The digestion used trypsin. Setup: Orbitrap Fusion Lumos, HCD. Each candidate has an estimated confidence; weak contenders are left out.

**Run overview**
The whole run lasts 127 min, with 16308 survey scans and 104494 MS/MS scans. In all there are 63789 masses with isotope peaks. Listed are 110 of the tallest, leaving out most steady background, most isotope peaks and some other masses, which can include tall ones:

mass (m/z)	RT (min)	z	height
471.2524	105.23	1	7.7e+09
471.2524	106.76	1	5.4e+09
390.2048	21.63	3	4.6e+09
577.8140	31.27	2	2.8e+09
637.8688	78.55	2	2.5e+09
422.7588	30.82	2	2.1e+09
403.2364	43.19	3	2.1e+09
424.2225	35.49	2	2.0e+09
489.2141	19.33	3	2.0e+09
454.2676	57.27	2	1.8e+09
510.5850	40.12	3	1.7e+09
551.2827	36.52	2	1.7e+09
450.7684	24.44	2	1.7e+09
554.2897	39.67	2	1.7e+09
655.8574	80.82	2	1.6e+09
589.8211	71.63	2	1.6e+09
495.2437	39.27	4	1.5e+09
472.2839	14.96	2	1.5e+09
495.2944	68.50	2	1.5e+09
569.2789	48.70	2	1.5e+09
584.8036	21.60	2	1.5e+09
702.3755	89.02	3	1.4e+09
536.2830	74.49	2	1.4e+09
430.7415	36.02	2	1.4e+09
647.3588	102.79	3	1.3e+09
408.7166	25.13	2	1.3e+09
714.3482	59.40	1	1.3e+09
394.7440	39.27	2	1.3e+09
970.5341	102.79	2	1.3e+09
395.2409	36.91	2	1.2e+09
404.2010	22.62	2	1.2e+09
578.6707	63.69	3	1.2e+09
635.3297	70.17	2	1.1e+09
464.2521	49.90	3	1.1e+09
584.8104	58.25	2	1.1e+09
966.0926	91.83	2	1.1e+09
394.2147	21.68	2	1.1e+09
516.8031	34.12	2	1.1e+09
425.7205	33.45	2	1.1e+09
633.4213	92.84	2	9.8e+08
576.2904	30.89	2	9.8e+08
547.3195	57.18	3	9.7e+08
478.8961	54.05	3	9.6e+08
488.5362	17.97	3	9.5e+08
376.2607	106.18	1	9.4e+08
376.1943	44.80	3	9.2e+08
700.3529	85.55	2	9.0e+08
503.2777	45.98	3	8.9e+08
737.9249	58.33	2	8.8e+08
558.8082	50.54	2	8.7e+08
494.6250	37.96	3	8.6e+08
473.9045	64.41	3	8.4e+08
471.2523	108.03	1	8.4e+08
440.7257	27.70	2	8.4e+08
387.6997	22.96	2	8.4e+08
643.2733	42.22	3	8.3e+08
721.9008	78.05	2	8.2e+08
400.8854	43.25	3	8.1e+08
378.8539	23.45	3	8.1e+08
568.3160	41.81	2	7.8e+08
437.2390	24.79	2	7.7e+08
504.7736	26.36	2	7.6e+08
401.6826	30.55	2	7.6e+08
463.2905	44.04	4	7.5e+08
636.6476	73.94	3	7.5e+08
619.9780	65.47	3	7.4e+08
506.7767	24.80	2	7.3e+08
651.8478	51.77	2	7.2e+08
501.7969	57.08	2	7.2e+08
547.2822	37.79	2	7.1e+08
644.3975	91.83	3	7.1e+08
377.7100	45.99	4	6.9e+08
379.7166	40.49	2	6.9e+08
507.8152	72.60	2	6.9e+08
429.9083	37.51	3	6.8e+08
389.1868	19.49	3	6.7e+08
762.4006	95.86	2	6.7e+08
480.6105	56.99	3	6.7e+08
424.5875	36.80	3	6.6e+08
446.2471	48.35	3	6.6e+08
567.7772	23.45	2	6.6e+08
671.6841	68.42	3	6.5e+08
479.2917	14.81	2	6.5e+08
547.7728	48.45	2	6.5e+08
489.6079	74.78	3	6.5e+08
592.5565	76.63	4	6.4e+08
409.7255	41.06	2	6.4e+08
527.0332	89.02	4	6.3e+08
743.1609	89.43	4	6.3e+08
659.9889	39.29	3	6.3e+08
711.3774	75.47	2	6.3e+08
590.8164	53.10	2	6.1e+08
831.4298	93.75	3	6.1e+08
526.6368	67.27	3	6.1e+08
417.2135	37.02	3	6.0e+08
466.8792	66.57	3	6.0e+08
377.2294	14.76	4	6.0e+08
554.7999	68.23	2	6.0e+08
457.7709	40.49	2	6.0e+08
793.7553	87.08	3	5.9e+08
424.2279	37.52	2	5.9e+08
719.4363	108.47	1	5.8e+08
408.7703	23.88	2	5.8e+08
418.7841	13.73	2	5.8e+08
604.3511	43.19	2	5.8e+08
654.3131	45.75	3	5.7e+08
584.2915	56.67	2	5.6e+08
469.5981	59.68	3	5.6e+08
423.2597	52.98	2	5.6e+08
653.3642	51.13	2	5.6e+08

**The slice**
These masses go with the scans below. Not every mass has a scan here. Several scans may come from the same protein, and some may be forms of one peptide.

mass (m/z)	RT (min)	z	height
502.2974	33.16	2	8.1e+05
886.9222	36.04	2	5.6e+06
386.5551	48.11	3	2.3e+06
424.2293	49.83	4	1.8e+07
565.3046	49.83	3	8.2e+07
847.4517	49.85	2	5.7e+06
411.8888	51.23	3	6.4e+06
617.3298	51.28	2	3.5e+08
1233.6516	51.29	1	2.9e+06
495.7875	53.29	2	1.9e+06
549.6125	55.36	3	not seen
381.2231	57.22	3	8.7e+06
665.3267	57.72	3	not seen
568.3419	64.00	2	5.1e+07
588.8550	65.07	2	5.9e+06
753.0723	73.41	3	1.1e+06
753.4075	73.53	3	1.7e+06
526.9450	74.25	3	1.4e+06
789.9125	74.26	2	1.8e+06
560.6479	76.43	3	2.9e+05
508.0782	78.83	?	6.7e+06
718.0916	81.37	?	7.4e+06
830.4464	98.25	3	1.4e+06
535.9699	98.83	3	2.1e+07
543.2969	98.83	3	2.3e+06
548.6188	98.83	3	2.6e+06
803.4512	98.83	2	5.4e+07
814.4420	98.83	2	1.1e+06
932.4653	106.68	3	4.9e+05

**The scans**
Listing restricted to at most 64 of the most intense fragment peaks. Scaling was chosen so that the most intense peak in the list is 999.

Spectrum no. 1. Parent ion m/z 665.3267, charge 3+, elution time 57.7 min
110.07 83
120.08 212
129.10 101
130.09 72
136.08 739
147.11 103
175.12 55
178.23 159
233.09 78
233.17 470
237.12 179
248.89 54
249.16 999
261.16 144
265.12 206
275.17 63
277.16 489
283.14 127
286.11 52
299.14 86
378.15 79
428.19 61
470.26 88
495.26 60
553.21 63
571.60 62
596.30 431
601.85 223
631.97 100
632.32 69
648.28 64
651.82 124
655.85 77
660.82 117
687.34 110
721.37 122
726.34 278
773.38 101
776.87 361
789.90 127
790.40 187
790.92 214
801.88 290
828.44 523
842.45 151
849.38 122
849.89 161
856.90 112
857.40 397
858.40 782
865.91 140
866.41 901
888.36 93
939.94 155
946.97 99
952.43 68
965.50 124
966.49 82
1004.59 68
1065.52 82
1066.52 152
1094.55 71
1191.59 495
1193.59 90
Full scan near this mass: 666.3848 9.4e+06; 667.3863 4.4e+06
Interpreted peaks:
- y1 +K, 147.11
- y2 +Q, 275.17
- y5 +GNW, 632.32
- y7 +PV, 828.44
- y8 +H, 965.50
- y9 +E, 1094.55
- y10 +P, 1191.59
- y10²⁺, 596.30
- y11²⁺ +E, 660.82
- y12²⁺ +M, 726.34
- y13²⁺ +T, 776.87
- y14²⁺ +Y, 858.40
- y15²⁺ +Y, 939.94
- b2 +IY, 277.16
- y1-H2O, 129.10
- y1-NH3, 130.09
- y11-H2O²⁺, 651.82
- y14-H2O²⁺, 849.38
- y14-NH3²⁺, 849.89
- a2, 249.16
- internal-TM, 233.09
- internal-YT-CO, 237.12
- internal-YT, 265.12
- internal-YYT, 428.19
- H immonium, 110.07
- Y immonium, 136.08
Best hit: IYYTMEPEHPVGNWQK selected as M+2
Est. probability: 90%

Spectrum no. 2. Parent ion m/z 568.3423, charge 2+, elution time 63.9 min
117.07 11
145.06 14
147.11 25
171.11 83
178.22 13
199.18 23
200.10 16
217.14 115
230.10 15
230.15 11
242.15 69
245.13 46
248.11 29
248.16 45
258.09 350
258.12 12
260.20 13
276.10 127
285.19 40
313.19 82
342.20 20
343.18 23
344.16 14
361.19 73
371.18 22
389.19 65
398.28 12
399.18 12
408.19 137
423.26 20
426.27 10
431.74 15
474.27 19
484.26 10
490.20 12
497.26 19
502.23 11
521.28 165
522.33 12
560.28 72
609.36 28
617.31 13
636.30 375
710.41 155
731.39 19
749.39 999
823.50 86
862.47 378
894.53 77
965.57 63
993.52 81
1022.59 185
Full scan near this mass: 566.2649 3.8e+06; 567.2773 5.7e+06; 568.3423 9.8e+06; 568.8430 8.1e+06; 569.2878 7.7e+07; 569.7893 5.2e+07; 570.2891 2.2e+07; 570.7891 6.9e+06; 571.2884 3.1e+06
Interpreted peaks:
- y1 +K, 147.11
- y2 +L, 260.20
- y3 +Y, 423.26
- y4 +V, 522.33
- y5 +S, 609.36
- y6 +T, 710.41
- y7 +I, 823.50
- y8 +A, 894.53
- y9 +A, 965.57
- y10 +G, 1022.59
- b2 +IG, 171.11
- b3 +A, 242.15
- b4 +A, 313.19
- b5 +I, 426.27
- a4, 285.19
- a5, 398.28
- internal-GAA, 200.10
Best hit: IGAAITSVYLK
Est. probability: 99%
Probably co-isolated: GSMILDIC(cam)TK, 2+, precursor 569.29. Ions: b2 145.06, y2 248.16, b3 276.10, b4 389.19, y3 408.19, y4 521.28, y5 636.30, y6 749.39, y7 862.47, y8 993.52

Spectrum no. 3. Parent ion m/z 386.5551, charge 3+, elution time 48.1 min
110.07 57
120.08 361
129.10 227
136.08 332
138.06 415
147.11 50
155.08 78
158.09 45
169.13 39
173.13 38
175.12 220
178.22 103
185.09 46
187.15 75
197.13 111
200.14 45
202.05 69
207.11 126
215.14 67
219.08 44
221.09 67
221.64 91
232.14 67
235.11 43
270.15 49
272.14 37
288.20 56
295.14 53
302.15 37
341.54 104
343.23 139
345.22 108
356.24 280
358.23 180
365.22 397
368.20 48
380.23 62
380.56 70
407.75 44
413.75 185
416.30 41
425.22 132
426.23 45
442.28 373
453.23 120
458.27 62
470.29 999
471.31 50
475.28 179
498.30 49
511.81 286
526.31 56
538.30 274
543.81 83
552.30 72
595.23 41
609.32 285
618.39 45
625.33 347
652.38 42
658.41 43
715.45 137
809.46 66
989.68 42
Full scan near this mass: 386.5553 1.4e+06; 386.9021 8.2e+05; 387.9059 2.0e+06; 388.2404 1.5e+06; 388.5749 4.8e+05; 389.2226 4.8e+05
Interpreted peaks:
- y1 +R, 175.12
- y2 +G, 232.14
- y3 +L, 345.22
- y4 +P, 442.28
- y4²⁺, 221.64
- y6²⁺ +RI, 356.24
- y7²⁺ +D, 413.75
- y8²⁺ +L, 470.29
- y9²⁺ +M(ox), 543.81
- b2 +AM(ox), 219.08
- b5²⁺ +LDR, 302.15
- y1-NH3, 158.09
- y7-NH3, 809.46
- y9-CH4SO²⁺, 511.81
- b2-CH4SO, 155.08
- b6-CH4SO, 652.38
- p-CH4SO³⁺, 365.22
- p-H2O³⁺, 380.56
Best hit: AM(ox)LDRIPLGR
Est. probability: 99%

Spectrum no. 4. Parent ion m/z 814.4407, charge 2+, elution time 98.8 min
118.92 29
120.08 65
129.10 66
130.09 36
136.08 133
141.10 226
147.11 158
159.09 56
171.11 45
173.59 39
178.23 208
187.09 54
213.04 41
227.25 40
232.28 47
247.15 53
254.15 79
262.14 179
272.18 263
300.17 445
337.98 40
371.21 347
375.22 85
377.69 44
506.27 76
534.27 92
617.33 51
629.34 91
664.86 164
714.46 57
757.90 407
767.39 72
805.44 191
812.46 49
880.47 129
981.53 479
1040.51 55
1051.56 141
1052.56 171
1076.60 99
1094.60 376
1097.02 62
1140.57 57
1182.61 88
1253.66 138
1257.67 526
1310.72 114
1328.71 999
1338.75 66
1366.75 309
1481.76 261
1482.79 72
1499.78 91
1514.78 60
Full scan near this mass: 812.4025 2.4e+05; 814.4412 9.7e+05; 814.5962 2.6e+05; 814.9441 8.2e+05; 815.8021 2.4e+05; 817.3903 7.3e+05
Interpreted peaks:
- y1 +K, 147.11
- y2 +D, 262.14
- y3 +L, 375.22
- y6 +E(na)QL, 767.39
- y7 +I, 880.47
- y8 +T, 981.53
- y9 +L, 1094.60
- y10 +Y, 1257.67
- y10²⁺, 629.34
- y11 +A, 1328.71
- y11²⁺, 664.86
- y12 +W, 1514.78
- y12²⁺, 757.90
- b2 +LW, 300.17
- b3 +A, 371.21
- b4 +Y, 534.27
- b9, 1140.57
- b10 +L, 1253.66
- b11 +L, 1366.75
- b12 +D, 1481.76
- y1-H2O, 129.10
- y1-NH3, 130.09
- y9-H2O, 1076.60
- y11-H2O, 1310.72
- a2, 272.18
- a4, 506.27
- a11, 1338.75
- p-H2O²⁺, 805.44
- Y immonium, 136.08
- W immonium, 159.09
Best hit: LWAYLTIEQLLDK with a sodium ion in place of a proton (+21.982 Da); the site is not settled
Est. probability: 90%

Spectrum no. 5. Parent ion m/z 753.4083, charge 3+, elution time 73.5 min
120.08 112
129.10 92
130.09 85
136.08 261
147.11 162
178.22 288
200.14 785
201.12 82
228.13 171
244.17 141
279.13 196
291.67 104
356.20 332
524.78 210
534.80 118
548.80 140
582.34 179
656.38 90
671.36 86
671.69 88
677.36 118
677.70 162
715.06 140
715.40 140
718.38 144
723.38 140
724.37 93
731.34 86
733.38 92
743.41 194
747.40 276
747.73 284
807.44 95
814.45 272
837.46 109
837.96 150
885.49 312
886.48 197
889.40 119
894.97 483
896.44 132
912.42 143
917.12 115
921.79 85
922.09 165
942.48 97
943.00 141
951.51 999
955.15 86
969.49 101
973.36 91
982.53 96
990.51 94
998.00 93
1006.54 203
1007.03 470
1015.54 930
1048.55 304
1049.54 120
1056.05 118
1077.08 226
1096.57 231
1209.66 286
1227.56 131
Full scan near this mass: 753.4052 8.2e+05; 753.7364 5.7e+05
Interpreted peaks:
- y1 +K, 147.11
- y6, 656.38
- y7 +S, 743.41
- y8 +A, 814.45
- y9 +A, 885.49
- y10 +Y, 1048.55
- y10²⁺, 524.78
- y16²⁺, 837.46
- y17²⁺ +D, 894.97
- y18²⁺ +L, 951.51
- y19²⁺ +Q, 1015.54
- y19³⁺, 677.36
- y20³⁺ +L, 715.06
- b2 +NL, 228.13
- b3 +Q, 356.20
- b10, 1096.57
- b10²⁺, 548.80
- b11 +L, 1209.66
- b20²⁺, 1056.05
- y1-H2O, 129.10
- y1-NH3, 130.09
- y18-NH3²⁺, 943.00
- y19-H2O²⁺, 1006.54
- y19-NH3²⁺, 1007.03
- b19-NH3²⁺, 998.00
- a2, 200.14
- p-NH3³⁺, 747.40
- Y immonium, 136.08
- y19³⁺ 13C, 677.70
- y16²⁺ 13C, 837.96
Best hit: NLQLDADRGLLYAASHSSVVK selected as M+1
Est. probability: 99%

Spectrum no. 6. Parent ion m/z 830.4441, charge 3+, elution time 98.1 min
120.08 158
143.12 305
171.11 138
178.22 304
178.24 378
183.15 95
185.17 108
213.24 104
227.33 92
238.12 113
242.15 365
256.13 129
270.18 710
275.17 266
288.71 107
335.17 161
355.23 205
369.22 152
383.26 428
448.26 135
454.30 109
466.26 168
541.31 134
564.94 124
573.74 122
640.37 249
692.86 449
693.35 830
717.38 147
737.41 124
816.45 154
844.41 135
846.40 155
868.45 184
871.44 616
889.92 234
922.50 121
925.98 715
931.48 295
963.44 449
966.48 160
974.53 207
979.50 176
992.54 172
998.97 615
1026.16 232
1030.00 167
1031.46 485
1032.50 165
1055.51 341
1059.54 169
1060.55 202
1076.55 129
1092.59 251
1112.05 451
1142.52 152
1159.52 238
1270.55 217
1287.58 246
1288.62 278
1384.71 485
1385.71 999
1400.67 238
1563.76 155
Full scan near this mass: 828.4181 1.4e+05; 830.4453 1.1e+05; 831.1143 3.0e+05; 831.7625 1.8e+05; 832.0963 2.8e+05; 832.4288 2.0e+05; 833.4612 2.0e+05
Interpreted peaks:
- y3 +AGK, 275.17
- y7, 717.38
- y8 +V, 816.45
- y9 +D, 931.48
- y10 +Q, 1059.54
- y13 +PDL, 1384.71
- y13²⁺, 692.86
- b2 +LQ, 242.15
- b3 +L, 355.23
- b4 +V, 454.30
- b6 +DA, 640.37
- b7 +P, 737.41
- b10 +PAS, 992.54
- y17-NH3²⁺, 868.45
- b10-H2O, 974.53
- internal-PAS-H2O, 238.12
- internal-PAS, 256.13
- internal-PASL, 369.22
- internal-PPASL, 466.26
- y10 13C, 1060.55
Best hit: LQLVDAPPASLPDLQDVEEALAGK
Est. probability: 99%
Probably co-isolated: GLVLIAFSQYLQQC(cam)PFDEHVK, 3+, precursor 831.43. Ions: b2 171.11, b3 270.18, b4 383.26, y8 1031.46, y9 1159.52, y10 1287.58, y11 1400.67

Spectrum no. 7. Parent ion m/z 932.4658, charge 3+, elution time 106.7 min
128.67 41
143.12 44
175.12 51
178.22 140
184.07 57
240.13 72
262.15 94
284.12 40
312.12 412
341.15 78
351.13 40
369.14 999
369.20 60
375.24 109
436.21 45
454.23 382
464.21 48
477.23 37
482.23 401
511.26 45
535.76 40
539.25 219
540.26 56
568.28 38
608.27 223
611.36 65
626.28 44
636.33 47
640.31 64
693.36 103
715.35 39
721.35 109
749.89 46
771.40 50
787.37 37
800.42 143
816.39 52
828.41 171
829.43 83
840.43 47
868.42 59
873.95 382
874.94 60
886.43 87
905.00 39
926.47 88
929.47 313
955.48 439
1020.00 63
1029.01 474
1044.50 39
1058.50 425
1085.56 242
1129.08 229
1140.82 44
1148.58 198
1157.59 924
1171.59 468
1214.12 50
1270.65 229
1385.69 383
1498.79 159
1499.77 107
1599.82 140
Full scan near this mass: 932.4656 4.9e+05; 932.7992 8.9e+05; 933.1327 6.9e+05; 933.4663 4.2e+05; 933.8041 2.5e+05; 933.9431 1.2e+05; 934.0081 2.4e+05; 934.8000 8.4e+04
Interpreted peaks:
- y1 +R, 175.12
- y2 +S, 262.15
- y3 +L, 375.24
- y5 +HV, 611.36
- y6 +C(cam), 771.40
- y7 +G, 828.41
- y8 +T, 929.47
- y9 +E, 1058.50
- y10 +L, 1171.59
- y11 +V, 1270.65
- y12 +D, 1385.69
- y12²⁺, 693.36
- y13 +L, 1498.79
- y13²⁺, 749.89
- y14 +T, 1599.82
- y14²⁺, 800.42
- y15²⁺ +F, 873.95
- y16²⁺ +Y, 955.48
- y17²⁺ +F, 1029.01
- y18²⁺ +L, 1085.56
- y19²⁺ +S, 1129.08
- y20²⁺ +G, 1157.59
- y21²⁺ +L, 1214.12
- b3 +(pyro)-QEA, 312.12
- b4 +G, 369.14
- b5 +L, 482.23
- b6 +G, 539.25
- b7 +S, 626.28
- b9 +LF, 886.43
- y17-H2O²⁺, 1020.00
- y20-H2O²⁺, 1148.58
- b4-H2O, 351.13
- b5-H2O, 464.21
- b7-H2O, 608.27
- b8-H2O, 721.35
- b9-H2O, 868.42
- a3, 284.12
- a4, 341.15
- a5, 454.23
- p-H2O³⁺, 926.47
- internal-FTLD, 477.23
- internal-SLFY, 511.26
Best hit: (pyro)-QEAGLGSLFYFTLDVLETGC(cam)HVLSR
Est. probability: 99%

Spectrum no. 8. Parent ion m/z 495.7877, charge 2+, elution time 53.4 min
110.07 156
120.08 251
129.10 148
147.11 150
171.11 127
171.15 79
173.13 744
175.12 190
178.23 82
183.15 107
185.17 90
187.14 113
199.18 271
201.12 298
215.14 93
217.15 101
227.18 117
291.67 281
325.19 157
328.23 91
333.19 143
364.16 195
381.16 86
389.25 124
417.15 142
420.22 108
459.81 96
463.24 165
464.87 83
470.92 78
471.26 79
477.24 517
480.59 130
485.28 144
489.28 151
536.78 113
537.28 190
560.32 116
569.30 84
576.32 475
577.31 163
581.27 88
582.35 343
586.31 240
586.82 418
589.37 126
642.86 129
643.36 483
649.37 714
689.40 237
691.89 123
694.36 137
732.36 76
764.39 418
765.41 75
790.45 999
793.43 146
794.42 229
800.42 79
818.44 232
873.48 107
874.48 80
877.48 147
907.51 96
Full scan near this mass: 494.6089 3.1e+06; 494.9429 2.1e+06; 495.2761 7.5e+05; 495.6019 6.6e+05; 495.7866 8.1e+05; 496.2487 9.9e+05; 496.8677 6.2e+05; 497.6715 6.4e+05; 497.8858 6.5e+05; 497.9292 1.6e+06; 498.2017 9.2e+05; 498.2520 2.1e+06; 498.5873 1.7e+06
Interpreted peaks:
- y1 +K, 147.11
- y3 +C(cam)G, 364.16
- y4 +V, 463.24
- y5 +L, 576.32
- y6 +L, 689.40
- y7 +T, 790.45
- b2 +TV, 201.12
- y1-H2O, 129.10
- a2, 173.13
- internal-TLL, 328.23
Best hit: TVTLLVC(cam)GK
Est. probability: 99%
Probably co-isolated: SQIHDIVLVGGSTR, 3+, precursor 494.61. Ions: y1 175.12, y4 420.22, y5 477.24, b5 581.27, b6 694.36, b7 793.43

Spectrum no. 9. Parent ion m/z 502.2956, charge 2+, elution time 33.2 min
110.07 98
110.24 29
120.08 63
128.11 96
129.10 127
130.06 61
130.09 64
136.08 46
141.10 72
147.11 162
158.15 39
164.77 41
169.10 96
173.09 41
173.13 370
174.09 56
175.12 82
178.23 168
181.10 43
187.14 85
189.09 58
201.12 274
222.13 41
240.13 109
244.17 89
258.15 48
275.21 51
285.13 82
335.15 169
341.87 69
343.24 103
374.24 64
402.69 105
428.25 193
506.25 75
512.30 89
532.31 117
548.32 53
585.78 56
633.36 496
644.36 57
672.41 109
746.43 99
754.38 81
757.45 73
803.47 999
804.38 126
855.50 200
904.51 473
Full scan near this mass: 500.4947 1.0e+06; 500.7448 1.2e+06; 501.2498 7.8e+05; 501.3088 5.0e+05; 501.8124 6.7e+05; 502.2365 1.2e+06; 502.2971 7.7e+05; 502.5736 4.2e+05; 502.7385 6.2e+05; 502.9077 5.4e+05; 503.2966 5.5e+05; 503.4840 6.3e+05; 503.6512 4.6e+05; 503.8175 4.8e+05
Interpreted peaks:
- y1 +K, 147.11
- y5, 532.31
- y6 +T, 633.36
- y8 +GI, 803.47
- y9 +T, 904.51
- b2 +VT, 201.12
- b3 +G, 258.15
- y1-H2O, 129.10
- y1-NH3, 130.09
- b3-H2O, 240.13
- a2, 173.13
Best hit: VTGITTQGVK
Est. probability: 95%

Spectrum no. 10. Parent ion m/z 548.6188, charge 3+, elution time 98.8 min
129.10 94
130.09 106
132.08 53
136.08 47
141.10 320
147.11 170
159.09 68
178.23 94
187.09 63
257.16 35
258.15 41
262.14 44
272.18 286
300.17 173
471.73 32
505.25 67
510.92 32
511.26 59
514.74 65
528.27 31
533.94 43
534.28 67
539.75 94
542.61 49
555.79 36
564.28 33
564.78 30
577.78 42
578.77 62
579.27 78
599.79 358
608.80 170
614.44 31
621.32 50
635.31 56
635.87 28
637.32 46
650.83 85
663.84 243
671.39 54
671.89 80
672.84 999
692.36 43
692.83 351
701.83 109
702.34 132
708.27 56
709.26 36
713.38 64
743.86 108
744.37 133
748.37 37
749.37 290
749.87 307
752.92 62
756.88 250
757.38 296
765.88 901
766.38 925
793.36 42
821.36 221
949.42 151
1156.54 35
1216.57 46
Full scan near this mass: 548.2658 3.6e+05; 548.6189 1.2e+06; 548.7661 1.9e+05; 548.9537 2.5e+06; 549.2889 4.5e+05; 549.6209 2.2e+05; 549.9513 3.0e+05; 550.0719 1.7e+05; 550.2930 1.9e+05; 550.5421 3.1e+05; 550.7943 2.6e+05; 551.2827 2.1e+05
Against scan 4, the neutral mass is about 15.97 Da heavier. The peaks in common include that scan's b2, y1 and y2. Moved by the same mass, divided by the ion's charge: scan 4's b9 to 1156.54, y10²⁺ to 637.32, y11²⁺ to 672.84, y12²⁺ to 765.88.
Interpreted peaks:
- y1 +K, 147.11
- y2 +D, 262.14
- y9²⁺, 555.79
- y10²⁺ +Y, 637.32
- y11²⁺ +A, 672.84
- y12²⁺ +W, 765.88
- y12³⁺, 510.92
- b2 +LW, 300.17
- b9, 1156.54
- y1-H2O, 129.10
- y1-NH3, 130.09
- y11-H2O²⁺, 663.84
- y12-H2O²⁺, 756.88
- a2, 272.18
- p-H2O³⁺, 542.61
- Y immonium, 136.08
- W immonium, 159.09
- y12-H2O²⁺ 13C, 757.38
- y12²⁺ 13C, 766.38
Best hit: LWAYLTIEQLLDK with a calcium ion in place of two protons (+37.947 Da) (unlocalised)
Est. probability: 90%

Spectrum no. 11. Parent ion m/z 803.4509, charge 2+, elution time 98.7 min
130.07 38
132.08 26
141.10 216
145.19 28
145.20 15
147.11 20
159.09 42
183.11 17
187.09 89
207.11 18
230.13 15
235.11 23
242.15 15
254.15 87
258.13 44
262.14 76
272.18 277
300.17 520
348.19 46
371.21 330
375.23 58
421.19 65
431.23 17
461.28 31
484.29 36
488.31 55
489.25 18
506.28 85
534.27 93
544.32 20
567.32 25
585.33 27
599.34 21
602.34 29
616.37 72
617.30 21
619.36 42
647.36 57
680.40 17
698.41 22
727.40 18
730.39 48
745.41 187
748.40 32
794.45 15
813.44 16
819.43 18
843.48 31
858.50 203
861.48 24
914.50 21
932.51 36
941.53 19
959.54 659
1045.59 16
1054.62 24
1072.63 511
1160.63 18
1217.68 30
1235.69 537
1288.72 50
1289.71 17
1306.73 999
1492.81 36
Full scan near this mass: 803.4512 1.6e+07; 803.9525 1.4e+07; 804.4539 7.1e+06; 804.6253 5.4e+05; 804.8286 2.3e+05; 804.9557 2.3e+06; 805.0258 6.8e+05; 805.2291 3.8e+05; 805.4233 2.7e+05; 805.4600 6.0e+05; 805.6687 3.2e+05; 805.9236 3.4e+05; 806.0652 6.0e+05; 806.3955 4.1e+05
Against scan 4, this peptide measures about 21.98 Da lighter. Recurring here: that scan's b2, b3, b4, y1, y2 and y3. Shifted by that mass: scan 4's y6 to 745.41, y7 to 858.50, y8 to 959.54, y9 to 1072.63, y10 to 1235.69.
Interpreted peaks:
- y1 +K, 147.11
- y2 +D, 262.14
- y3 +L, 375.23
- y4 +L, 488.31
- y5 +Q, 616.37
- y6 +E, 745.41
- y7 +I, 858.50
- y8 +T, 959.54
- y9 +L, 1072.63
- y10 +Y, 1235.69
- y11 +A, 1306.73
- y12 +W, 1492.81
- b2 +LW, 300.17
- b3 +A, 371.21
- b4 +Y, 534.27
- b5 +L, 647.36
- b6 +T, 748.40
- y5-NH3, 599.34
- y6-H2O, 727.40
- y8-H2O, 941.53
- y9-H2O, 1054.62
- y10-H2O, 1217.68
- y11-H2O, 1288.72
- y11-NH3, 1289.71
- b6-H2O, 730.39
- b7-H2O, 843.48
- a2, 272.18
- a4, 506.28
- a5, 619.36
- p-H2O²⁺, 794.45
- internal-AY-CO, 207.11
- internal-WA-CO, 230.13
- internal-AY, 235.11
- internal-QL, 242.15
- internal-WA, 258.13
- internal-AYL, 348.19
- internal-WAY, 421.19
- W immonium, 159.09
Best hit: LWAYLTIEQLLDK
Est. probability: 99%

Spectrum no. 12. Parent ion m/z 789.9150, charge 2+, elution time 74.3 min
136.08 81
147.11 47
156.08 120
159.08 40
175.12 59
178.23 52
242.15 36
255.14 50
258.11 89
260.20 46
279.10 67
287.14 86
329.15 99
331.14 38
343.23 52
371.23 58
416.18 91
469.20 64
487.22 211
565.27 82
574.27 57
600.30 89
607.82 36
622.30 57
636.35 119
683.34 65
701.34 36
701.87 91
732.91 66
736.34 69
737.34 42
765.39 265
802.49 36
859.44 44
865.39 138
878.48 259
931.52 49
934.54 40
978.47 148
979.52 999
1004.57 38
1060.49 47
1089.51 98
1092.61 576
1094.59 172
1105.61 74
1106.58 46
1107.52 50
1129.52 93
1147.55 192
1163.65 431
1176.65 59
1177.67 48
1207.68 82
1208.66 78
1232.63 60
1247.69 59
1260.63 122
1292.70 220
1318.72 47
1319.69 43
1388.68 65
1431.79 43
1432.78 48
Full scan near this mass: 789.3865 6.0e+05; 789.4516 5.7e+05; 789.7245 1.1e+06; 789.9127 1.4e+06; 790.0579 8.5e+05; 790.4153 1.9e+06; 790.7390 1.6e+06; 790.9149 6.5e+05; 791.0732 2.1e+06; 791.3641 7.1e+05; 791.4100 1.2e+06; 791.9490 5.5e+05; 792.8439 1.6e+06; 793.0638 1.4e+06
Interpreted peaks:
- y1 +R, 175.12
- y5, 636.35
- y6 +E, 765.39
- y7 +L, 878.48
- y8 +T, 979.52
- y9 +I, 1092.61
- y10 +A, 1163.65
- y11 +E, 1292.70
- b2 +SA, 159.08
- b3 +Q, 287.14
- b4 +E, 416.18
- b5 +A, 487.22
- b6 +I, 600.30
- b7 +T, 701.34
- y12-H2O²⁺, 701.87
- b5-H2O, 469.20
- b7-H2O, 683.34
- internal-QE, 258.11
- internal-AQE, 329.15
Best hit: SAQEAITLENSFIR
Est. probability: 99%

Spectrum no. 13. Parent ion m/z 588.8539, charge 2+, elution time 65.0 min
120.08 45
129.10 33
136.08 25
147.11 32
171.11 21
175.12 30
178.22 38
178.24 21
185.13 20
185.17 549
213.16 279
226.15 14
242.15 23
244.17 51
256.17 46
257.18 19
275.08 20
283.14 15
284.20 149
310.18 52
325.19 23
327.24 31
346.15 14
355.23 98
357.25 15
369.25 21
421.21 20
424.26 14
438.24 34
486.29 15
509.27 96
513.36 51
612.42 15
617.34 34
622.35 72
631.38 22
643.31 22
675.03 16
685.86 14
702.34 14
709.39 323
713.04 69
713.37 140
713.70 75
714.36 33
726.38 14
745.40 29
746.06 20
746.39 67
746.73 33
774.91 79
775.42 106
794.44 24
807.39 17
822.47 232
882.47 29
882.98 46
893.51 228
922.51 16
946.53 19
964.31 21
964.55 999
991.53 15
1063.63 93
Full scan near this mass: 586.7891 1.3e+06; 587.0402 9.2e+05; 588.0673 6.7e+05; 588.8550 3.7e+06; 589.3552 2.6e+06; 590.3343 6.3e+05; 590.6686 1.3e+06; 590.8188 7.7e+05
Interpreted peaks:
- y1 +K, 147.11
- y2 +Y, 310.18
- y3 +Q, 438.24
- y4 +A, 509.27
- y5 +I, 622.35
- y6 +S, 709.39
- y7 +L, 822.47
- y8 +A, 893.51
- y9 +A, 964.55
- y10 +V, 1063.63
- b2 +IV, 213.16
- b3 +A, 284.20
- b4 +A, 355.23
- y1-H2O, 129.10
- y3-NH3, 421.21
- y9-H2O, 946.53
- a2, 185.17
- a4, 327.24
- internal-VA, 171.11
- internal-AL, 185.13
- internal-VAA, 242.15
- internal-AAL, 256.17
- Y immonium, 136.08
Best hit: IVAALSIAQYK
Est. probability: 99%

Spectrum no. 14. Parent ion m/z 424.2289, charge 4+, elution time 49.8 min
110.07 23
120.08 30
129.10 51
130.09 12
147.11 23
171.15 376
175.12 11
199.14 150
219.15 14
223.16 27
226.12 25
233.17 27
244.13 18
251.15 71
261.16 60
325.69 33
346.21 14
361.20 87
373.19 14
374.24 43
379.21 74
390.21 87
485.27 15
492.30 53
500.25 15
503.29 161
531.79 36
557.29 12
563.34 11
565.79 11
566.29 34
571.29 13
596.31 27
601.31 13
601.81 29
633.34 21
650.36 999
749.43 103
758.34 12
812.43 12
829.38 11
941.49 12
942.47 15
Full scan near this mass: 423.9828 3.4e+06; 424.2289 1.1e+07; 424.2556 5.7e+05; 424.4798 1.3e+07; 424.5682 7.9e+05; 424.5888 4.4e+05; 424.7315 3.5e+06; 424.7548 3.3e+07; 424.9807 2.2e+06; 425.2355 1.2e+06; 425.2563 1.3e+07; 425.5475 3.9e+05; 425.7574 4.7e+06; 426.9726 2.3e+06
Interpreted peaks:
- y1 +K, 147.11
- y2 +N, 261.16
- y3 +L, 374.24
- y9²⁺, 565.79
- y10²⁺ +A, 601.31
- b2 +HL, 251.15
- b9²⁺, 531.79
- b10²⁺ +E, 596.31
- y1-H2O, 129.10
- y1-NH3, 130.09
- y2-NH3, 244.13
- y4-H2O, 485.27
- y8-H2O²⁺, 500.25
- y9-NH3²⁺, 557.29
- a2, 223.16
- H immonium, 110.07
Best hit: HLELAIRNDEELNK
Est. probability: 90%
Probably co-isolated: VVFLNTR, 2+, precursor 424.75. Ions: y1 175.12, b2 199.14, b3 346.21, y3 390.21, y4 503.29, y5 650.36, y6 749.43

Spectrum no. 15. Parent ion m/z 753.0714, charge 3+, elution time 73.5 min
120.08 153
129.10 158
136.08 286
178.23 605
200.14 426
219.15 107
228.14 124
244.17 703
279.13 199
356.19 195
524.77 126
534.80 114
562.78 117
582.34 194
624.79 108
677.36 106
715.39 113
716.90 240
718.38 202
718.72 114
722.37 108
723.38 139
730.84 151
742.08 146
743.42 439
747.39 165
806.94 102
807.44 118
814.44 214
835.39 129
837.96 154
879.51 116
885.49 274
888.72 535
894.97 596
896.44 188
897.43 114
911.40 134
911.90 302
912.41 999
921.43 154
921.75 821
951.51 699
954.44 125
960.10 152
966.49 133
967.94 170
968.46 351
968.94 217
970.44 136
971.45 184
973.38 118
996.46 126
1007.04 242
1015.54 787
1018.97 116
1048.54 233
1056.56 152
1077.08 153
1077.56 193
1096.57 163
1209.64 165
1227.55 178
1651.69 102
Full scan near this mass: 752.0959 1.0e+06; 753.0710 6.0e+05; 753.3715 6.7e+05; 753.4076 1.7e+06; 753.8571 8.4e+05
Interpreted peaks:
- y7, 743.42
- y8 +A, 814.44
- y9 +A, 885.49
- y10 +Y, 1048.54
- y10²⁺, 524.77
- y17²⁺, 894.97
- y18²⁺ +L, 951.51
- y19²⁺ +Q, 1015.54
- y19³⁺, 677.36
- b2 +NL, 228.14
- b3 +Q, 356.19
- b10, 1096.57
- b11 +L, 1209.64
- b13²⁺ +YA, 722.37
- y1-H2O, 129.10
- y19-NH3²⁺, 1007.04
- a2, 200.14
- p-NH3³⁺, 747.39
- Y immonium, 136.08
Best hit: NLQLDADRGLLYAASHSSVVK
Est. probability: 90%

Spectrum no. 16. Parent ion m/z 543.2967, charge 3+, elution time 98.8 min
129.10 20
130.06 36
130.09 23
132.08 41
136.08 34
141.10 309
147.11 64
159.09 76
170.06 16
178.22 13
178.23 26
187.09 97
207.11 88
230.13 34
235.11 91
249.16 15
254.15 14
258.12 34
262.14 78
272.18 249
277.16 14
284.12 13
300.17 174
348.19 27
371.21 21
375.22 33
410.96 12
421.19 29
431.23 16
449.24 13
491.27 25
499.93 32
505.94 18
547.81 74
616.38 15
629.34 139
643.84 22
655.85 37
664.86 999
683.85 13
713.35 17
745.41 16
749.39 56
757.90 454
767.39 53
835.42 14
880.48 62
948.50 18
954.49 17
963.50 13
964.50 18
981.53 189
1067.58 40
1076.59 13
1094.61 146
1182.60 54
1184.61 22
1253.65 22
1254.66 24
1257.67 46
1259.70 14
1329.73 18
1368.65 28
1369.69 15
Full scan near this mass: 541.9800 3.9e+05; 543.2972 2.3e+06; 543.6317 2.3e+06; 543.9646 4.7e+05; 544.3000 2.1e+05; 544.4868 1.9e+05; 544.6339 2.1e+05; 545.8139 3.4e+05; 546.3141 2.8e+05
The same neutral mass as scan 4, in a different charge state and at about the same time. The peaks in common include scan 4's y6, y7, y8, y9, y10, y10²⁺, y11²⁺ and y12²⁺.
Interpreted peaks:
- y1 +K, 147.11
- y2 +D, 262.14
- y3 +L, 375.22
- y5 +QL, 616.38
- y6 +E(na), 767.39
- y7 +I, 880.48
- y8 +T, 981.53
- y8²⁺, 491.27
- y9 +L, 1094.61
- y9²⁺, 547.81
- y10 +Y, 1257.67
- y10²⁺, 629.34
- y11²⁺ +A, 664.86
- y12²⁺ +W, 757.90
- b2 +LW, 300.17
- b3 +A, 371.21
- b10, 1253.65
- y1-H2O, 129.10
- y1-NH3, 130.09
- y6-H2O, 749.39
- y8-H2O, 963.50
- y8-NH3, 964.50
- y9-H2O, 1076.59
- y11-H2O²⁺, 655.85
- a2, 272.18
- internal-AY-CO, 207.11
- internal-WA-CO, 230.13
- internal-AY, 235.11
- internal-YL-CO, 249.16
- internal-WA, 258.12
- internal-YL, 277.16
- internal-AYL, 348.19
- internal-WAY, 421.19
- internal-AYLT, 449.24
- Y immonium, 136.08
- W immonium, 159.09
- b10 13C, 1254.66
Best hit: LWAYLTIEQLLDK, carrying a sodium ion in place of a proton (+21.982 Da) at an undetermined site
Est. probability: 90%

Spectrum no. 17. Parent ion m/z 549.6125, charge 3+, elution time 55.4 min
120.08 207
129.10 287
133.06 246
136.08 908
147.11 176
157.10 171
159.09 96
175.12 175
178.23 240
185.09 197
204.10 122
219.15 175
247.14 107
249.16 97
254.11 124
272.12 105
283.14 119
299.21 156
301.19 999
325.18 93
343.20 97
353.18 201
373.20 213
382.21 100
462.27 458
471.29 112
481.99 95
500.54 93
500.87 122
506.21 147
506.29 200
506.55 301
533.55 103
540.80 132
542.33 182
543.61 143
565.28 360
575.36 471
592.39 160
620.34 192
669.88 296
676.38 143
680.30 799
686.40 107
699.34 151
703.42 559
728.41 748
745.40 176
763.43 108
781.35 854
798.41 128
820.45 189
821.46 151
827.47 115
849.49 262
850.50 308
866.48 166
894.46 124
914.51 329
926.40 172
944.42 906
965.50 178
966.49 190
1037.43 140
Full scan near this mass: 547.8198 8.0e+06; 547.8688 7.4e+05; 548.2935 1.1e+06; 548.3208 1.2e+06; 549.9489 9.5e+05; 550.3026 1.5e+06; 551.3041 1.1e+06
Interpreted peaks:
- y1 +R, 175.12
- y4 +ENF, 565.28
- y4²⁺, 283.14
- y5 +D, 680.30
- y6 +T, 781.35
- y7 +Y, 944.42
- b3 +KAV, 299.21
- b4 +Y, 462.27
- b5 +L, 575.36
- b6 +Q, 703.42
- b7 +Y, 866.48
- y7-H2O, 926.40
- b6-NH3, 686.40
- p-H2O³⁺, 543.61
- F immonium, 120.08
- Y immonium, 136.08
Best hit: KAVYLQYTDENFR
Est. probability: 99%

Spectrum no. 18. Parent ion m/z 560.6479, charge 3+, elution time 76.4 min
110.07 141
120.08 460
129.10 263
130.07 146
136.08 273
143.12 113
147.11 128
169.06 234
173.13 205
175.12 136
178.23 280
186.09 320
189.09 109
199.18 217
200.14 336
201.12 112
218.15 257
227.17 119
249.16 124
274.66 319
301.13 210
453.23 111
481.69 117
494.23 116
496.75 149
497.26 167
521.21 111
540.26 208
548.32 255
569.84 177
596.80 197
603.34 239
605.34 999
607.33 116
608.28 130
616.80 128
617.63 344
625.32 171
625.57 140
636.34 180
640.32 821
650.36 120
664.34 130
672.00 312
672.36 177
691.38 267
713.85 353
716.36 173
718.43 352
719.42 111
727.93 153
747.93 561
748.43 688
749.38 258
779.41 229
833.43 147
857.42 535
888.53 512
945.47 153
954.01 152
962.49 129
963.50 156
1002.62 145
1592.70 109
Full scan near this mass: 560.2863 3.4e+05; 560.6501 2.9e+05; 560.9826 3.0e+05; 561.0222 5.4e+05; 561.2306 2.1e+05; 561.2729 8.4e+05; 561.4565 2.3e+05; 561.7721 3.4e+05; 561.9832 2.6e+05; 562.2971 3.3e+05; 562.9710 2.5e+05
Interpreted peaks:
- y1 +R, 175.12
- y4 +PYI, 548.32
- y4²⁺, 274.66
- y5 +G, 605.34
- y6 +L, 718.43
- y8 +GL, 888.53
- y10²⁺ +HL, 569.84
- y12²⁺ +NE, 691.38
- y13²⁺ +L, 747.93
- b2 +GQ, 186.09
- b9, 962.49
- b2-NH3, 169.06
- b9-NH3, 945.47
- internal-LNEH, 494.23
- H immonium, 110.07
- Y immonium, 136.08
- y13²⁺ 13C, 748.43
Best hit: GQLNEHLGLLGPYIR
Est. probability: 99%

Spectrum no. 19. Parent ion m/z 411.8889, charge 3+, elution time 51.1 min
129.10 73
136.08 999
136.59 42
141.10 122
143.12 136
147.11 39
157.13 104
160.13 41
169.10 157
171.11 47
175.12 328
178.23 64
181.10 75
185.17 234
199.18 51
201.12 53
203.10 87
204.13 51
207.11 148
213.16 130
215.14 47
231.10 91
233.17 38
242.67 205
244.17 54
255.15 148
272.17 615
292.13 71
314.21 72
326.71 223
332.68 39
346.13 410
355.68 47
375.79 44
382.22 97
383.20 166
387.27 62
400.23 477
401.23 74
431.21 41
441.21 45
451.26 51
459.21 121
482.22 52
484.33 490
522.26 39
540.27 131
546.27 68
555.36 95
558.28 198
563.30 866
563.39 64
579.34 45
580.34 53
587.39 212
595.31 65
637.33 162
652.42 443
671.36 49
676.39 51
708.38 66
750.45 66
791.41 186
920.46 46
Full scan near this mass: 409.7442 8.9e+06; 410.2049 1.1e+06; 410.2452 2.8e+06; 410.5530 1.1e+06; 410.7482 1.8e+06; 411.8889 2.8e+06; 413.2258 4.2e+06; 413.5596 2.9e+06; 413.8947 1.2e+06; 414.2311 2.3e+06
Interpreted peaks:
- y1 +R, 175.12
- y2 +P, 272.17
- y2²⁺, 136.59
- y3 +Q, 400.23
- y4 +Y, 563.30
- y5 +I, 676.39
- y6 +D, 791.41
- y7 +E, 920.46
- b2 +VL, 213.16
- b3 +T, 314.21
- b5 +ED, 558.28
- b6 +I, 671.36
- y2-NH3, 255.15
- y3-H2O, 382.22
- y3-NH3, 383.20
- y4-NH3, 546.27
- b5-H2O, 540.27
- a2, 185.17
- internal-TE-CO, 203.10
- internal-LT, 215.14
- internal-TE, 231.10
- internal-YQ, 292.13
- internal-TED, 346.13
- internal-LTED, 459.21
- Y immonium, 136.08
Best hit: VLTEDIYQPR
Est. probability: 99%

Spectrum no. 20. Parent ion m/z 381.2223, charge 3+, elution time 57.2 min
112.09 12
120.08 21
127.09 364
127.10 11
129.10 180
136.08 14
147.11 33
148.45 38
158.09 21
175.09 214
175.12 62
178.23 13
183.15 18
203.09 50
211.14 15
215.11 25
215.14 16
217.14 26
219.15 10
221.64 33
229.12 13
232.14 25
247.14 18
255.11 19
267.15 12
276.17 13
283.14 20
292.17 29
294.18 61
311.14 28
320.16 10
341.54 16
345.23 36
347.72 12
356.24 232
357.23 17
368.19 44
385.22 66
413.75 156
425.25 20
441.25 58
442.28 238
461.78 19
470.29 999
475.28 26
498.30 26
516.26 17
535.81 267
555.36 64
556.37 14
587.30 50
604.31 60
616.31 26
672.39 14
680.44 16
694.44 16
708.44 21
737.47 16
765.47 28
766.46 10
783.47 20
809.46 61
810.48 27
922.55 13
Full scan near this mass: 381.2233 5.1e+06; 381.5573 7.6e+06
Relative to scan 3, the neutral mass is about 16.00 Da lighter. Recurring here: that scan's y1, y2, y3, y4, y4²⁺, y6²⁺, y7²⁺ and y8²⁺. Shifted by that mass, divided by the ion's charge: scan 3's b2 to 203.09, y9²⁺ to 535.81.
Interpreted peaks:
- y1 +R, 175.12
- y2 +G, 232.14
- y3 +L, 345.23
- y4 +P, 442.28
- y4²⁺, 221.64
- y5 +I, 555.36
- y6²⁺ +R, 356.24
- y7²⁺ +D, 413.75
- y7³⁺, 276.17
- y8²⁺ +L, 470.29
- y9²⁺ +M, 535.81
- b2 +AM, 203.09
- b5 +LDR, 587.30
- y1-NH3, 158.09
- y2-NH3, 215.11
- y4-NH3, 425.25
- y6-NH3, 694.44
- y6-NH3²⁺, 347.72
- y7-NH3, 809.46
- y8-NH3, 922.55
- y8-NH3²⁺, 461.78
- a2, 175.09
- internal-IP-CO, 183.15
- internal-IP, 211.14
- internal-LD, 229.12
- internal-LDR, 385.22
- internal-LDRI, 498.30
- internal-MLDR, 516.26
- R-NH3 immonium, 112.09
Best hit: AMLDRIPLGR
Est. probability: 99%

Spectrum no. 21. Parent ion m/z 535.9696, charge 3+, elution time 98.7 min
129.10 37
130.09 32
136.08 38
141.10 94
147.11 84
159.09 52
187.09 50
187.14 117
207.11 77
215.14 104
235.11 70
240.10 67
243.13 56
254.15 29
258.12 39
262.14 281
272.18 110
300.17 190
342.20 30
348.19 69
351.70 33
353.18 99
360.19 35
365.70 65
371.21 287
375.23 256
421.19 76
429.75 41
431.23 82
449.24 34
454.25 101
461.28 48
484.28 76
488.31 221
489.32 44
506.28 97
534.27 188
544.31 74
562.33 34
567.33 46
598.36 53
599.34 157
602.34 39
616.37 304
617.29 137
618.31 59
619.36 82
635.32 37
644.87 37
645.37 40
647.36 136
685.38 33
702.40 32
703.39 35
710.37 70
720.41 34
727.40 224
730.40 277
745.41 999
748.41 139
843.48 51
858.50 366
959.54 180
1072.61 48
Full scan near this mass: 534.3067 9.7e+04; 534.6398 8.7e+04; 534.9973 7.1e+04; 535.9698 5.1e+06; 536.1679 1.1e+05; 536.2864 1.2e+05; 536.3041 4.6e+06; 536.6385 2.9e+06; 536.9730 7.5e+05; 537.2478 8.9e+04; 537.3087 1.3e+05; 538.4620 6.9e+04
Same neutral mass as scan 11, in a different charge state and at about the same time. Recurring here: scan 11's y1, y2, y3, y4, y5, y6, y7 and y8.
Interpreted peaks:
- y1 +K, 147.11
- y2 +D, 262.14
- y3 +L, 375.23
- y4 +L, 488.31
- y5 +Q, 616.37
- y6 +E, 745.41
- y7 +I, 858.50
- y7²⁺, 429.75
- y8 +T, 959.54
- b2 +LW, 300.17
- b3 +A, 371.21
- b4 +Y, 534.27
- b5 +L, 647.36
- b6 +T, 748.41
- y1-H2O, 129.10
- y1-NH3, 130.09
- y5-H2O, 598.36
- y5-NH3, 599.34
- y6-H2O, 727.40
- y11-H2O²⁺, 644.87
- b6-H2O, 730.40
- b7-H2O, 843.48
- a2, 272.18
- a4, 506.28
- a5, 619.36
- a6, 720.41
- internal-LT-CO, 187.14
- internal-AY-CO, 207.11
- internal-LT, 215.14
- internal-AY, 235.11
- internal-IE, 243.13
- internal-WA, 258.12
- internal-LLD, 342.20
- internal-AYL, 348.19
- internal-WAY, 421.19
- internal-AYLT, 449.24
- Y immonium, 136.08
- W immonium, 159.09
- y11-H2O²⁺ 13C, 645.37
Best hit: LWAYLTIEQLLDK
Est. probability: 99%

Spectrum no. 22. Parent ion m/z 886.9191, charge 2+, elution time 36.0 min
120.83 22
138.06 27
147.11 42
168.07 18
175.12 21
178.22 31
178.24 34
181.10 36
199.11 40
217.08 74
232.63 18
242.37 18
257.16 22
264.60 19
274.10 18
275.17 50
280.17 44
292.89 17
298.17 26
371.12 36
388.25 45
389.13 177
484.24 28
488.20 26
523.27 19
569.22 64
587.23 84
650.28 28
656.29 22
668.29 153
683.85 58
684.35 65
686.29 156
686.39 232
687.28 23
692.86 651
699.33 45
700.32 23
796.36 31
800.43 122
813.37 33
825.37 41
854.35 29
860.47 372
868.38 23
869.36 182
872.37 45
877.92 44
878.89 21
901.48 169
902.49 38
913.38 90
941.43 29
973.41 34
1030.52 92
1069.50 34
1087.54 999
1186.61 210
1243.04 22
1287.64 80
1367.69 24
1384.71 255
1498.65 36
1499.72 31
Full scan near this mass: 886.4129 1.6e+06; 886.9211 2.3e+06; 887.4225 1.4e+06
Interpreted peaks:
- y1 +K, 147.11
- y2 +Q, 275.17
- y3 +I, 388.25
- y6 +PSN, 686.39
- y7 +N, 800.43
- y8 +T, 901.48
- y9 +E, 1030.52
- y10 +G, 1087.54
- y11 +V, 1186.61
- y12 +T, 1287.64
- y13 +P, 1384.71
- y13²⁺, 692.86
- y14 +D, 1499.72
- b2 +TD, 217.08
- b3 +G, 274.10
- b4 +D, 389.13
- b6 +PT, 587.23
- b7 +V, 686.29
- b9 +GE, 872.37
- b10 +T, 973.41
- b15, 1498.65
- y2-H2O, 257.16
- y13-NH3, 1367.69
- y13-H2O²⁺, 683.85
- y13-NH3²⁺, 684.35
- b4-H2O, 371.12
- b6-H2O, 569.22
- b7-H2O, 668.29
- b9-H2O, 854.35
- p-H2O²⁺, 877.92
- internal-PT-H2O, 181.10
- internal-PT, 199.11
- internal-PTV-H2O, 280.17
- internal-PTV, 298.17
- internal-PTVGE, 484.24
Best hit: TDGDPTVGETNPSNIQK
Est. probability: 99%

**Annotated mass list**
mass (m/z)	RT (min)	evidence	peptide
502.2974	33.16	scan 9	VTGITTQGVK
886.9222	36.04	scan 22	TDGDPTVGETNPSNIQK
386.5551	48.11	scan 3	AM(ox)LDRIPLGR
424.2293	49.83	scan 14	HLELAIRNDEELNK
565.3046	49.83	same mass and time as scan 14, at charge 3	HLELAIRNDEELNK
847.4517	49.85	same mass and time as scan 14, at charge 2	HLELAIRNDEELNK
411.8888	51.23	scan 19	VLTEDIYQPR
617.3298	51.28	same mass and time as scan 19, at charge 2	VLTEDIYQPR
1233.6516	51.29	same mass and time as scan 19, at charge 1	VLTEDIYQPR
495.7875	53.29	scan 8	TVTLLVC(cam)GK
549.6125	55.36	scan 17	KAVYLQYTDENFR
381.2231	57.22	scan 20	AMLDRIPLGR
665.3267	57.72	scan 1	IYYTMEPEHPVGNWQK selected as M+2
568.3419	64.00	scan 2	IGAAITSVYLK
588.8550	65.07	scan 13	IVAALSIAQYK
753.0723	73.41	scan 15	NLQLDADRGLLYAASHSSVVK
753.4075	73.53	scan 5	NLQLDADRGLLYAASHSSVVK selected as M+1
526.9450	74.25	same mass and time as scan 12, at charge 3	SAQEAITLENSFIR
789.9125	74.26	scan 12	SAQEAITLENSFIR
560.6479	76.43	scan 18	GQLNEHLGLLGPYIR
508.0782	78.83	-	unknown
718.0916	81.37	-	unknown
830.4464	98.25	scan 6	LQLVDAPPASLPDLQDVEEALAGK
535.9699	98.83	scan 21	LWAYLTIEQLLDK
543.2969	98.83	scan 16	LWAYLTIEQLLDK with a sodium ion in place of a proton (+21.982 Da) (unlocalised)
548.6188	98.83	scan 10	LWAYLTIEQLLDK with a calcium ion in place of two protons (+37.947 Da) (unlocalised)
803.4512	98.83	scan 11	LWAYLTIEQLLDK
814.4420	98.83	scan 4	LWAYLTIEQLLDK with a sodium ion in place of a proton (+21.982 Da); the site is not settled
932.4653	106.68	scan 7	(pyro)-QEAGLGSLFYFTLDVLETGC(cam)HVLSR